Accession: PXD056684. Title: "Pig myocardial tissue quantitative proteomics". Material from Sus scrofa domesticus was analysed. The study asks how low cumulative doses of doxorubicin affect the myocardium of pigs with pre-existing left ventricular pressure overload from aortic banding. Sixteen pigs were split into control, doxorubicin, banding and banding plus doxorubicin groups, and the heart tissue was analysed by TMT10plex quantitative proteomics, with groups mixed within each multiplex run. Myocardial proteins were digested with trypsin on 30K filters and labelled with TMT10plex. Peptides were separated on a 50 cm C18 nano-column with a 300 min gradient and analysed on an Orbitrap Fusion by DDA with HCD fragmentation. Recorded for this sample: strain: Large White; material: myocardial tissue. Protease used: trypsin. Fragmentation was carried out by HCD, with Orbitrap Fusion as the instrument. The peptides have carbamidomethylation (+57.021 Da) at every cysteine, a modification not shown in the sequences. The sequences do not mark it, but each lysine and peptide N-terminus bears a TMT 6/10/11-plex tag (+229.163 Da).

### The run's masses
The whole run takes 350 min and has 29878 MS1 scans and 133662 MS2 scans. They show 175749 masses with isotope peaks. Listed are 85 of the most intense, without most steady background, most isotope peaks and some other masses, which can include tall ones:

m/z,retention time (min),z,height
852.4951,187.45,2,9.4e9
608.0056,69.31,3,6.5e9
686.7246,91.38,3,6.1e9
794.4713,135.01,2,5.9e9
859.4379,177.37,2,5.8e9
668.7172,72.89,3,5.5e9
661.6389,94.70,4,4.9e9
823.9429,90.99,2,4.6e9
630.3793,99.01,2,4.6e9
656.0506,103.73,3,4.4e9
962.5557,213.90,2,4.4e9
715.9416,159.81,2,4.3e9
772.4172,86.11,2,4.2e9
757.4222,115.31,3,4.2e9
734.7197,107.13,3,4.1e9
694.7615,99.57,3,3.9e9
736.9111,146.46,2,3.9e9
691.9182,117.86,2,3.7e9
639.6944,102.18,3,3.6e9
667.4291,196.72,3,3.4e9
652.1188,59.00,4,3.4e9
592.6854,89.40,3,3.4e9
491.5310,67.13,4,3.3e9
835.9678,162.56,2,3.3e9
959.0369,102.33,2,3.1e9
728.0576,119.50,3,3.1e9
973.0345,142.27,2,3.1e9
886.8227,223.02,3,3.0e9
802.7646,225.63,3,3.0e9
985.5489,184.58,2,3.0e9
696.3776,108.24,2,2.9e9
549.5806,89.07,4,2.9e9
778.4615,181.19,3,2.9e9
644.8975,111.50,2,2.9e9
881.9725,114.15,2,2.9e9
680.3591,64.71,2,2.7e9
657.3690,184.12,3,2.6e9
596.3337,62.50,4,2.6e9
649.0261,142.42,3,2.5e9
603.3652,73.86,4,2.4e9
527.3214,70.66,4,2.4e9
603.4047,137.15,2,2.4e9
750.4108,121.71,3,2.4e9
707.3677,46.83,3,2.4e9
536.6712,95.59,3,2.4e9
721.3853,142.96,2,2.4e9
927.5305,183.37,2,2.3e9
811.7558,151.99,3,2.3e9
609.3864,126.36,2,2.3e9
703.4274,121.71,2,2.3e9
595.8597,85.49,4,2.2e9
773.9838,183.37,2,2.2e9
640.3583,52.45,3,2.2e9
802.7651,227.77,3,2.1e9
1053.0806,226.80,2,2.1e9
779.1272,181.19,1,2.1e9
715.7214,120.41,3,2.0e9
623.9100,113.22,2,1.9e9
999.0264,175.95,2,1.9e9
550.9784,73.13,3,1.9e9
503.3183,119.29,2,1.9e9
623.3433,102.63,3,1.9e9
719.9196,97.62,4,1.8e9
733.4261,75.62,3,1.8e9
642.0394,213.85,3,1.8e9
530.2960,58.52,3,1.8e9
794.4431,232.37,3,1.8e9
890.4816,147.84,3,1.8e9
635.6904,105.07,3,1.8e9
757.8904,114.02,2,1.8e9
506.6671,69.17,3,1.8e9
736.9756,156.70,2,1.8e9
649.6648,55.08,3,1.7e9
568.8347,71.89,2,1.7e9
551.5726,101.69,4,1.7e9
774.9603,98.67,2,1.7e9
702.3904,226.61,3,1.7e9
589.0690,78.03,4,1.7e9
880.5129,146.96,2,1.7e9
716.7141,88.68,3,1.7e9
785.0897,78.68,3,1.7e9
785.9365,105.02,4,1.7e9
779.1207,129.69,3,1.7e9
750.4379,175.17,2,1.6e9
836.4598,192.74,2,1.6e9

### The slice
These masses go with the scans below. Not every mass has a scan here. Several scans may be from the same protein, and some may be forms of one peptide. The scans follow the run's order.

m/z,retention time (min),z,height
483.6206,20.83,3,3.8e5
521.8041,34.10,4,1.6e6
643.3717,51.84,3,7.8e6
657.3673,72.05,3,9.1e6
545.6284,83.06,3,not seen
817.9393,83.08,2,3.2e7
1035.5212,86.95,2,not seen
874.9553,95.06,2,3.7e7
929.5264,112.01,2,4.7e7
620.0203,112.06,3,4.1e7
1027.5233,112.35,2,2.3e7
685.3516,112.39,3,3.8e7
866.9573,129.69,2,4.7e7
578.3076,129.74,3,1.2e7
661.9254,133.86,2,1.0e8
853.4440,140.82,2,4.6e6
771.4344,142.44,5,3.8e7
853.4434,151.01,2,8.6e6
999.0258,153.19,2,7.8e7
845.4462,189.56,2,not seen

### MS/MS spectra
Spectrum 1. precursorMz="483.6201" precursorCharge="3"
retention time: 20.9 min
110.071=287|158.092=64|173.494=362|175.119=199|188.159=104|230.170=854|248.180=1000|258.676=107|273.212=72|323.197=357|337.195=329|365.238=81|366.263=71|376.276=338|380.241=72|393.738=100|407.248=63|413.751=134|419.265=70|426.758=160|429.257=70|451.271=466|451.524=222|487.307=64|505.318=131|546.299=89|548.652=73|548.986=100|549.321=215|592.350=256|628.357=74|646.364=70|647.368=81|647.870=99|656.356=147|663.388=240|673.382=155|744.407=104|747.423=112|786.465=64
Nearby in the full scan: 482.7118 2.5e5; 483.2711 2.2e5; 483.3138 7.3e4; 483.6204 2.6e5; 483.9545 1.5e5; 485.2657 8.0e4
Marked peaks: 230.17 -> intact tag, 337.20 -> b4^2+, 376.28 -> y1, 393.74 -> b5^2+, 429.26 -> b6^2+, 487.31 -> y2-18, 505.32 -> y2, 592.35 -> y3, 646.36 -> y4-17, 656.36 -> b4-17, 663.39 -> y4, 673.38 -> b4, 786.47 -> b5
Best match: RASEIASEK (confident)

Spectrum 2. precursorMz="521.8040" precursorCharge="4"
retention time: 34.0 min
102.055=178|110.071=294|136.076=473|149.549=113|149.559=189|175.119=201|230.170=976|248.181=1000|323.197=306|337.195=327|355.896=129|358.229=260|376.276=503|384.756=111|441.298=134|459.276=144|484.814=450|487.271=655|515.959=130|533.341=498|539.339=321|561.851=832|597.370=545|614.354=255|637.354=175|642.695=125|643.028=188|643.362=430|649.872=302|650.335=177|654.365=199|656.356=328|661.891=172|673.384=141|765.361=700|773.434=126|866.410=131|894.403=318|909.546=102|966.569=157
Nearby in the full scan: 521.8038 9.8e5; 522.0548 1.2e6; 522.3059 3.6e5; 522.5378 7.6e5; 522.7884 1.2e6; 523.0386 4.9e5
Relative to scan 1, the neutral mass is about 635.35 Da heavier. Shared peaks include scan 1's b4, b4^2+ and y1.
Marked peaks: 102.06 -> imm. E, 136.08 -> imm. Y, 230.17 -> intact tag, 337.20 -> b4^2+, 376.28 -> y1, 515.96 -> b10^3+, 539.34 -> y2, 614.35 -> y6^2+, 649.87 -> y7^2+, 654.37 -> y3, 656.36 -> b4-17, 673.38 -> b4, 773.43 -> b10^2+
Best match: RASEIASEKDYK (confident)

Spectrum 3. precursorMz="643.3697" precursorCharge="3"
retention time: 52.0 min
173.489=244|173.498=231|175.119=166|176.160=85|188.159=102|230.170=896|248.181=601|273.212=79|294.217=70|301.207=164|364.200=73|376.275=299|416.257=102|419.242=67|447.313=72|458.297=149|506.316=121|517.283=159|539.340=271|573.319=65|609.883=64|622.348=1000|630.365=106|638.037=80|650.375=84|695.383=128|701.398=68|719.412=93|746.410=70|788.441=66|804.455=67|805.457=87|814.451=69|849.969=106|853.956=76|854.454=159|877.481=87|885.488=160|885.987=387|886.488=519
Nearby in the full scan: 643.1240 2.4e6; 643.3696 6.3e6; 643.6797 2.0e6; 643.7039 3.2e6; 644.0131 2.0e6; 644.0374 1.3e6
Against scan 2, this peptide measures about 156.10 Da lighter. Shared peaks include that scan's y1 and y2. Moved by the same mass, divided by the ion's charge: scan 2's b4 to 517.28 (b3 here), b10^2+ to 695.38 (b9^2+ here).
Marked peaks: 230.17 -> intact tag, 273.21 -> a1, 301.21 -> b1, 376.28 -> y1, 506.32 -> y4^2+, 517.28 -> b3, 539.34 -> y2, 630.37 -> b4, 695.38 -> b9^2+, 701.40 -> b5, 788.44 -> b6, 814.45 -> y10^2+
Best match: ASEIASEKDYK (confident)

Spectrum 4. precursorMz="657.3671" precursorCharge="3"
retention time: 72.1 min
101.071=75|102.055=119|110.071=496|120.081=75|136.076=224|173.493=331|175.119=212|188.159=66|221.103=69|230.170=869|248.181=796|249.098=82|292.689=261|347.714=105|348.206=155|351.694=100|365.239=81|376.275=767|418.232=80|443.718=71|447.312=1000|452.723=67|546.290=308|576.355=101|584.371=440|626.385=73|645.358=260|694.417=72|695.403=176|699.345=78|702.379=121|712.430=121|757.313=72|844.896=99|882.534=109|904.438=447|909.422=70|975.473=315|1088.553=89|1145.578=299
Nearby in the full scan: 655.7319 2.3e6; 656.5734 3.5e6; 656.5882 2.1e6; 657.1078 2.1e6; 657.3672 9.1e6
Marked peaks: 101.07 -> imm. Q, 110.07 -> imm. H, 230.17 -> intact tag, 292.69 -> y3^2+, 348.21 -> y4-17^2+, 376.28 -> y1, 418.23 -> b2, 447.31 -> y2, 546.29 -> b3, 584.37 -> y3, 645.36 -> b4, 694.42 -> y4-18, 695.40 -> y4-17, 702.38 -> b5, 712.43 -> y4, 882.53 -> y6, 904.44 -> b7, 975.47 -> b8, 1088.55 -> b9, 1145.58 -> b10
Best match: GMQVGSDALGIQHAK (confident)

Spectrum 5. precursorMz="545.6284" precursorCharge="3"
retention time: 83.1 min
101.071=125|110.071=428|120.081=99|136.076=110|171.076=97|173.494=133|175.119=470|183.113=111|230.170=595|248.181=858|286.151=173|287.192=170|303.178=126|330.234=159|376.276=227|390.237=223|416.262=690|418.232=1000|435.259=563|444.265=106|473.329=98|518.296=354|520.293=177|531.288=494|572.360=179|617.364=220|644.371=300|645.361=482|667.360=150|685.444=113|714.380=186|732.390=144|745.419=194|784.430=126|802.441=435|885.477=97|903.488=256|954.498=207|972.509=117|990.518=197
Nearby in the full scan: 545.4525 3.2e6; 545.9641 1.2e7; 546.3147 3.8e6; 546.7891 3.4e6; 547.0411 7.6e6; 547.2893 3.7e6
Marked peaks: 101.07 -> imm. Q, 175.12 -> y1, 230.17 -> intact tag, 286.15 -> y2-17, 287.19 -> b1, 303.18 -> y2, 390.24 -> a2, 416.26 -> y3, 418.23 -> b2, 518.30 -> a3, 531.29 -> y4, 617.36 -> a4, 644.37 -> y5, 645.36 -> b4, 714.38 -> b5-18, 732.39 -> b5, 745.42 -> y6, 784.43 -> y7-18, 802.44 -> y7, 885.48 -> y8-18, 903.49 -> y8, 972.51 -> y9-18, 990.52 -> y9
Best match: GMQVSTGTLDIQR (confident)

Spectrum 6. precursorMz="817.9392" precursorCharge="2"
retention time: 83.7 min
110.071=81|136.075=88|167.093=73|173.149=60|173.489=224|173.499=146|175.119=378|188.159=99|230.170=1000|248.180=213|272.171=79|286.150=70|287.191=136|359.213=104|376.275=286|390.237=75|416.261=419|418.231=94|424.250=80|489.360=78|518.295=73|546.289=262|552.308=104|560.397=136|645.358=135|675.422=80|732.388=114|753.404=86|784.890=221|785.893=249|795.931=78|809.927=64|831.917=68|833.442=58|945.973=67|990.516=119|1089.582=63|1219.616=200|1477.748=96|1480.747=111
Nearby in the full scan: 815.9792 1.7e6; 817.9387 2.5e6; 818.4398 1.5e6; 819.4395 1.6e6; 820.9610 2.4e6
The same neutral mass as scan 5, in a different charge state. Recurring here: scan 5's b1, b2, b4, b5, y1, y3 and y9.
Marked peaks: 175.12 -> y1, 230.17 -> intact tag, 286.15 -> y2-17, 287.19 -> b1, 390.24 -> a2, 416.26 -> y3, 418.23 -> b2, 518.30 -> a3, 546.29 -> b3, 645.36 -> b4, 732.39 -> b5, 833.44 -> b6, 990.52 -> y9, 1089.58 -> y10, 1219.62 -> b10
Best match: GMQVSTGTLDIQR (confident)

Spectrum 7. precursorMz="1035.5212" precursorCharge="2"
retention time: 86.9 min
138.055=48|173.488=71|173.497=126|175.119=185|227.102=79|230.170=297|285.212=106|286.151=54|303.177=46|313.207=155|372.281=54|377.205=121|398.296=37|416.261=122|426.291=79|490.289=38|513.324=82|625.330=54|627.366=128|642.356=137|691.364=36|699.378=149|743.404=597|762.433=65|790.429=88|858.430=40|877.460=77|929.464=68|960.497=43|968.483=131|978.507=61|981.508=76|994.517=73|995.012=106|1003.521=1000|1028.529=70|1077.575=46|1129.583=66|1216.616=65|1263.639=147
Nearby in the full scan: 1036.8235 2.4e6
Marked peaks: 175.12 -> y1, 230.17 -> intact tag, 286.15 -> y2-17, 303.18 -> y2, 377.21 -> b1, 416.26 -> y3, 426.29 -> b2-64, 490.29 -> b2, 513.32 -> b3-64, 625.33 -> y5-17, 627.37 -> b4-64, 642.36 -> y5, 691.36 -> b4, 743.40 -> y6, 790.43 -> b5-64, 858.43 -> y7, 877.46 -> b6-64, 929.46 -> y8, 978.51 -> b7-64, 1003.52 -> p-64^2+, 1028.53 -> y9, 1077.58 -> b8-64, 1129.58 -> y10, 1216.62 -> y11, 1263.64 -> b10-64
Best match: M(ox)LSNYSTVADTPEIQR (confident)

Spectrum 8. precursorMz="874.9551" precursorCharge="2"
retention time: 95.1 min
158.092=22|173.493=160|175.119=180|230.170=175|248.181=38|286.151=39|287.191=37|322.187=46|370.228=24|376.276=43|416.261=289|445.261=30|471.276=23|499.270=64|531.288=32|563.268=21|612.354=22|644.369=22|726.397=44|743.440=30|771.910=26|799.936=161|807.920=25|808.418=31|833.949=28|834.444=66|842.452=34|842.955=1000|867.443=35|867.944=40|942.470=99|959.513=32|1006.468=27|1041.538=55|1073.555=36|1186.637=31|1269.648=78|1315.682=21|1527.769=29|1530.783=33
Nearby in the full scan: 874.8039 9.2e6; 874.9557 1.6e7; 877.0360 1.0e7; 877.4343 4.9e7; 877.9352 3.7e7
Marked peaks: 158.09 -> y1-17, 175.12 -> y1, 230.17 -> intact tag, 286.15 -> y2-17, 287.19 -> b1, 370.23 -> b2-64, 416.26 -> y3, 499.27 -> b3-64, 531.29 -> y4, 563.27 -> b3, 612.35 -> b4-64, 644.37 -> y5, 726.40 -> b5-64, 743.44 -> y6, 842.96 -> p-64^2+, 942.47 -> b7-64, 959.51 -> y8, 1006.47 -> b7, 1041.54 -> b8-64, 1073.56 -> y9, 1186.64 -> y10, 1269.65 -> b10-64, 1315.68 -> y11
Best match: GM(ox)ELNSEVLDIQR (confident)

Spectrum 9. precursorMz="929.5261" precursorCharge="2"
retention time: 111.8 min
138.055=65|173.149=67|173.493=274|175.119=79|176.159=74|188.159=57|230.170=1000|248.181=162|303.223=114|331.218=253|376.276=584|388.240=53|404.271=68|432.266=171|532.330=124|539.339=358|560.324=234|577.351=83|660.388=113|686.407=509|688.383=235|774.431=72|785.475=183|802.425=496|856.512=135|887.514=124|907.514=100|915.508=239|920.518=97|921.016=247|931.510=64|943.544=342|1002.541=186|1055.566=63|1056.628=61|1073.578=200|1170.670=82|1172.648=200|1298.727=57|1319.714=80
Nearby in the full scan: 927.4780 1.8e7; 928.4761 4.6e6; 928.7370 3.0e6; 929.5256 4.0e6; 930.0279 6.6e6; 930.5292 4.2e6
Marked peaks: 230.17 -> intact tag, 303.22 -> a1, 331.22 -> b1, 376.28 -> y1, 404.27 -> a2, 432.27 -> b2, 532.33 -> a3, 539.34 -> y2, 560.32 -> b3, 660.39 -> a4, 686.41 -> y3, 688.38 -> b4, 774.43 -> a5, 785.48 -> y4, 802.43 -> b5, 856.51 -> y5, 887.51 -> a6, 915.51 -> b6, 920.52 -> p-18^2+, 921.02 -> p-17^2+, 943.54 -> y6, 1002.54 -> b7, 1055.57 -> b8-18, 1056.63 -> y7, 1073.58 -> b8, 1170.67 -> y8, 1172.65 -> b9, 1298.73 -> y9, 1319.71 -> b10
Best match: TTQQNISAVFYK (confident)

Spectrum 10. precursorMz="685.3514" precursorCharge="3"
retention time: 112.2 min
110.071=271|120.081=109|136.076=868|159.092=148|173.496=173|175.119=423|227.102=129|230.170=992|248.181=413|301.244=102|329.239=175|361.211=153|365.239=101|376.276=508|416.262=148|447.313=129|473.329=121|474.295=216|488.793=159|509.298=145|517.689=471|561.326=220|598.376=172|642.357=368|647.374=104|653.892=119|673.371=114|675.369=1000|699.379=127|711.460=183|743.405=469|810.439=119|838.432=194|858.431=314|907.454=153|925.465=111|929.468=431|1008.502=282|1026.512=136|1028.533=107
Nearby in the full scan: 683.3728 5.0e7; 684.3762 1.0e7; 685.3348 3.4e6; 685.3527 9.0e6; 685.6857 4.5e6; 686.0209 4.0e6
Compared with scan 7, the neutral mass is about 16.00 Da lighter. Shared peaks include that scan's y1, y3, y5, y6, y7, y8 and y9. Moved by the same mass: scan 7's b1 to 361.21, b2 to 474.30, b4 to 675.37.
Marked peaks: 136.08 -> imm. Y, 175.12 -> y1, 227.10 -> internal-PE, 230.17 -> intact tag, 361.21 -> b1, 416.26 -> y3, 474.30 -> b2, 561.33 -> b3, 642.36 -> y5, 647.37 -> a4, 675.37 -> b4, 743.41 -> y6, 810.44 -> a5, 838.43 -> b5, 858.43 -> y7, 907.45 -> b6-18, 925.47 -> b6, 929.47 -> y8, 1008.50 -> b7-18, 1026.51 -> b7, 1028.53 -> y9
Best match: MLSNYSTVADTPEIQR (confident)

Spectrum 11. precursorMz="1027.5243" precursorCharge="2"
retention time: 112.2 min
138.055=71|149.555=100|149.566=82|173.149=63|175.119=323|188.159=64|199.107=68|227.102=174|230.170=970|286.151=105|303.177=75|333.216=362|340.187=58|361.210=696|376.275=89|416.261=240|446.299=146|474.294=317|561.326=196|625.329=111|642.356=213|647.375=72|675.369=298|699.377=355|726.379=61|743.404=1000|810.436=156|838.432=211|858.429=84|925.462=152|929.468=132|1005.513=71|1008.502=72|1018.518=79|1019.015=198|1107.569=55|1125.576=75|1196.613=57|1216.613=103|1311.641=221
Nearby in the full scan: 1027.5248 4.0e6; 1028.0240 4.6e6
Same neutral mass as scan 10, at another charge and at about the same time. Shared peaks include that scan's b5, b6, y1, y3, y5, y6, y7 and y8.
Marked peaks: 175.12 -> y1, 199.11 -> internal-TP, 227.10 -> internal-PE, 230.17 -> intact tag, 286.15 -> y2-17, 303.18 -> y2, 333.22 -> a1, 340.19 -> internal-PEI, 361.21 -> b1, 416.26 -> y3, 446.30 -> a2, 474.29 -> b2, 561.33 -> b3, 625.33 -> y5-17, 642.36 -> y5, 647.38 -> a4, 675.37 -> b4, 726.38 -> y6-17, 743.40 -> y6, 810.44 -> a5, 838.43 -> b5, 858.43 -> y7, 925.46 -> b6, 929.47 -> y8, 1008.50 -> b7-18, 1018.52 -> p-18^2+, 1019.02 -> p-17^2+, 1107.57 -> b8-18, 1125.58 -> b8, 1196.61 -> b9, 1216.61 -> y11, 1311.64 -> b10
Best match: MLSNYSTVADTPEIQR (confident)

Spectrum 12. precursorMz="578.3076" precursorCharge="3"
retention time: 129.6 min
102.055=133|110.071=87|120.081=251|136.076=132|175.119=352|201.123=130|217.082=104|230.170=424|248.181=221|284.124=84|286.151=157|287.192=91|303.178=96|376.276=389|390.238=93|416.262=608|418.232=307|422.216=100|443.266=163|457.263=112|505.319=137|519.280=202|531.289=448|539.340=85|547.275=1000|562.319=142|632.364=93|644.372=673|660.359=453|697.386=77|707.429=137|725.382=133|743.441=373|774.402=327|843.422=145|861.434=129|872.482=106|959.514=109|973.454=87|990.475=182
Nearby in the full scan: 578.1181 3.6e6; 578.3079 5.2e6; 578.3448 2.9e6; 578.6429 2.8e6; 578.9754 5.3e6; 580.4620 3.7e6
Compared with scan 8, the neutral mass is about 15.99 Da lighter. Shared peaks include that scan's b1, y1, y3, y4, y5, y6 and y8. Moved by the same mass: that scan's b3 to 547.28, b7 to 990.48.
Marked peaks: 102.06 -> imm. E, 175.12 -> y1, 217.08 -> internal-SE, 230.17 -> intact tag, 286.15 -> y2-17, 287.19 -> b1, 303.18 -> y2, 390.24 -> a2, 416.26 -> y3, 418.23 -> b2, 519.28 -> a3, 531.29 -> y4, 547.28 -> b3, 632.36 -> a4, 644.37 -> y5, 660.36 -> b4, 743.44 -> y6, 774.40 -> b5, 843.42 -> b6-18, 861.43 -> b6, 872.48 -> y7, 959.51 -> y8, 973.45 -> b7-17, 990.48 -> b7
Best match: GMELNSEVLDIQR (confident)

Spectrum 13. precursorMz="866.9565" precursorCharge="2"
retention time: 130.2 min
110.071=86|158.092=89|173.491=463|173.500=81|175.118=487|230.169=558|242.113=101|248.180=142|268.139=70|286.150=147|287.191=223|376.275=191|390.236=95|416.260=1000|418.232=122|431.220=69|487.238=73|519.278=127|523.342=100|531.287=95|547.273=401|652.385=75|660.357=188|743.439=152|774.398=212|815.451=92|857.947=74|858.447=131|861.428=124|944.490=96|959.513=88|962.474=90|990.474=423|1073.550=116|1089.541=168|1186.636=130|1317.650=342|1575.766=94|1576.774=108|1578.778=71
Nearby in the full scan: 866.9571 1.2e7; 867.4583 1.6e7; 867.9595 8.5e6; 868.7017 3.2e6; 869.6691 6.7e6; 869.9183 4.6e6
Same neutral mass as scan 12, at another charge. Shared peaks include that scan's b5, b6, b7, y1, y3, y4, y6 and y8.
Marked peaks: 158.09 -> y1-17, 175.12 -> y1, 230.17 -> intact tag, 286.15 -> y2-17, 287.19 -> b1, 390.24 -> a2, 416.26 -> y3, 418.23 -> b2, 519.28 -> a3, 531.29 -> y4, 547.27 -> b3, 660.36 -> b4, 743.44 -> y6, 774.40 -> b5, 857.95 -> p-18^2+, 858.45 -> p-17^2+, 861.43 -> b6, 959.51 -> y8, 962.47 -> a7, 990.47 -> b7, 1073.55 -> y9, 1089.54 -> b8, 1186.64 -> y10, 1317.65 -> b10
Best match: GMELNSEVLDIQR (confident)

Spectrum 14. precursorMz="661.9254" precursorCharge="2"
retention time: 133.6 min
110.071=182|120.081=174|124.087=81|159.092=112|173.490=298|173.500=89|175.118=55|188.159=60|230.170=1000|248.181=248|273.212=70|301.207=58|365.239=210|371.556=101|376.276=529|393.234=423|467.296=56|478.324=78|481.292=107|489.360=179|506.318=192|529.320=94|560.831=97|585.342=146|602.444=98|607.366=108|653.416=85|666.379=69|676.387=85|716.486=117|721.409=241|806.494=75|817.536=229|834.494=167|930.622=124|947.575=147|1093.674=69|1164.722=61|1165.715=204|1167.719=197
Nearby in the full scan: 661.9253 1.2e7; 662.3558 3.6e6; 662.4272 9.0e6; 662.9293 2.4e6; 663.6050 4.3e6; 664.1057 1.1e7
Marked peaks: 230.17 -> intact tag, 365.24 -> a1, 376.28 -> y1, 393.23 -> b1, 478.32 -> a2, 489.36 -> y2, 506.32 -> b2, 602.44 -> y3, 607.37 -> b3, 653.42 -> p-17^2+, 716.49 -> y4, 721.41 -> b4, 806.49 -> a5, 817.54 -> y5, 834.49 -> b5, 930.62 -> y6, 947.58 -> b6
Best match: YITNLLK (confident)

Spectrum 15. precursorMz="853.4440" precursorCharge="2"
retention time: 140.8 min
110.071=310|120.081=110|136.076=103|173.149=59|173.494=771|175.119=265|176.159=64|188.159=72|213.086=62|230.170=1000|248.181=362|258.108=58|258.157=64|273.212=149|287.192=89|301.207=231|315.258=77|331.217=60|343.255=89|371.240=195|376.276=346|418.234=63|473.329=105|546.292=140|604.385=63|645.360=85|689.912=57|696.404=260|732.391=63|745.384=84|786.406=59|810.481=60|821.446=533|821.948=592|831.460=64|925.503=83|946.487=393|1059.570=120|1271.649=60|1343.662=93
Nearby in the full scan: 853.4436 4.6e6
Marked peaks: 175.12 -> y1, 230.17 -> intact tag, 287.19 -> b1, 371.24 -> y3-64, 418.23 -> b2, 546.29 -> b3, 645.36 -> b4, 696.40 -> y6-64, 732.39 -> b5, 821.45 -> p-64^2+, 821.95 -> p-64^2+ 13C, 831.46 -> b6, 946.49 -> b7, 1059.57 -> b8, 1271.65 -> b10
Best match: GMQVSVDIPDM(ox)LR (confident)

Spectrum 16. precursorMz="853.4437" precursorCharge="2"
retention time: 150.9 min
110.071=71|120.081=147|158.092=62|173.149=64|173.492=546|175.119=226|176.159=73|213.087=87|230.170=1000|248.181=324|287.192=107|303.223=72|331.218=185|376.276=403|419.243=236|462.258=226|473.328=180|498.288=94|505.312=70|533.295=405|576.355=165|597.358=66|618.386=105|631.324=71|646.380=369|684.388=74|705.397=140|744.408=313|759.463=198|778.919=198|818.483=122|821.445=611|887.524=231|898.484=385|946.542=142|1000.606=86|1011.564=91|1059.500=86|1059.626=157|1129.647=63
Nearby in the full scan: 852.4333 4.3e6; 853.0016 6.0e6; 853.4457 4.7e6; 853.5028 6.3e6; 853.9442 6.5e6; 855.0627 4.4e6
Marked peaks: 158.09 -> y1-17, 175.12 -> y1, 230.17 -> intact tag, 287.19 -> b1, 419.24 -> y3, 498.29 -> b3-64, 597.36 -> b4-64, 631.32 -> y5, 684.39 -> b5-64, 744.41 -> y6, 821.45 -> p-64^2+, 898.48 -> b7-64, 1011.56 -> b8-64
Best match: GM(ox)QVSVDIPDMLR (fairly confident)
Likely co-fragmented peptide: TMAILQIEAEK (2+, m/z 853.00): 376.28 -> y1, 462.26 -> b2, 533.30 -> b3, 576.36 -> y3, 646.38 -> b4, 705.40 -> y4, 759.46 -> b5, 818.48 -> y5, 887.52 -> b6, 946.54 -> y6, 1000.61 -> b7, 1059.63 -> y7, 1129.65 -> b8

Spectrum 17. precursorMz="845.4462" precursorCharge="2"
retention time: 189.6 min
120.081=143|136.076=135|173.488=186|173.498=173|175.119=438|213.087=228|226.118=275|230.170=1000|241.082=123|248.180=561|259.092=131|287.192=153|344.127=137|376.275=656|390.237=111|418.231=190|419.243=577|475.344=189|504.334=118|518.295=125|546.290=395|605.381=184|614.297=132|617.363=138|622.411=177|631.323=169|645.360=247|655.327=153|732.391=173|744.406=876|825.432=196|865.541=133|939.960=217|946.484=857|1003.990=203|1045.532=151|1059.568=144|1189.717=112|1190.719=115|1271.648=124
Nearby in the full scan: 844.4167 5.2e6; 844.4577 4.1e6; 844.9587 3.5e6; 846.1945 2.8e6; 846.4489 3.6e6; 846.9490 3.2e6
Compared with scan 16, the neutral mass is about 16.00 Da lighter. The peaks in common include scan 16's b1, y1, y3, y5 and y6.
Marked peaks: 175.12 -> y1, 213.09 -> internal-PD, 230.17 -> intact tag, 287.19 -> b1, 344.13 -> internal-PDM, 390.24 -> a2, 418.23 -> b2, 419.24 -> y3, 518.30 -> a3, 546.29 -> b3, 614.30 -> y5-17, 617.36 -> a4, 631.32 -> y5, 645.36 -> b4, 732.39 -> b5, 744.41 -> y6, 946.48 -> b7, 1045.53 -> y9, 1059.57 -> b8, 1271.65 -> b10
Best match: GMQVSVDIPDMLR (confident)

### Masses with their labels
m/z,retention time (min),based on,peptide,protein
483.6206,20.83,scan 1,RASEIASEK,Nebulette isoform 1 (A0A480EV78)
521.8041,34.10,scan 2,RASEIASEKDYK,Nebulette isoform 1 (A0A480EV78)
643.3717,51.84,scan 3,ASEIASEKDYK,Nebulette isoform 1 (A0A480EV78)
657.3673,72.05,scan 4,GMQVGSDALGIQHAK,Nebulette isoform 1 (A0A480EV78)
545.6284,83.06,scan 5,GMQVSTGTLDIQR,Nebulette isoform 1 (A0A480EV78)
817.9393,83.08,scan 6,GMQVSTGTLDIQR,Nebulette isoform 1 (A0A480EV78)
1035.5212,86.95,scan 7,M(ox)LSNYSTVADTPEIQR,Nebulette isoform 1 (A0A480EV78)
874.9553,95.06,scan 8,GM(ox)ELNSEVLDIQR,Nebulette isoform 1 (A0A480EV78)
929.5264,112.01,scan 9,TTQQNISAVFYK,Nebulette isoform 1 (A0A480EV78)
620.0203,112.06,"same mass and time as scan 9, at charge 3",TTQQNISAVFYK,Nebulette isoform 1 (A0A480EV78)
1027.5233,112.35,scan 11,MLSNYSTVADTPEIQR,Nebulette isoform 1 (A0A480EV78)
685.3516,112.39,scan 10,MLSNYSTVADTPEIQR,Nebulette isoform 1 (A0A480EV78)
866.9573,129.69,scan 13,GMELNSEVLDIQR,Nebulette isoform 1 (A0A480EV78)
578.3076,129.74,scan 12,GMELNSEVLDIQR,Nebulette isoform 1 (A0A480EV78)
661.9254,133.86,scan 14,YITNLLK,Nebulette isoform 1 (A0A480EV78)
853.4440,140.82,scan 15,GMQVSVDIPDM(ox)LR,Nebulette isoform 1 (A0A480EV78)
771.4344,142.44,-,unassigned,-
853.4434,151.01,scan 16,GM(ox)QVSVDIPDMLR,Nebulette isoform 1 (A0A480EV78)
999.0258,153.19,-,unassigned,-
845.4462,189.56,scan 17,GMQVSVDIPDMLR,Nebulette isoform 1 (A0A480EV78)

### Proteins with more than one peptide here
- Scans 1, 2, 3, 4, 5, 6, 7, 8, 9, 10, 11, 12, 13, 14, 15, 16 and 17: 10 peptides of Nebulette isoform 1 (A0A480EV78). These scans cover residues 401-407, 423-435, 460-486, 497-509, 534-546, 566-581 and 584-595 of its 1013 residues.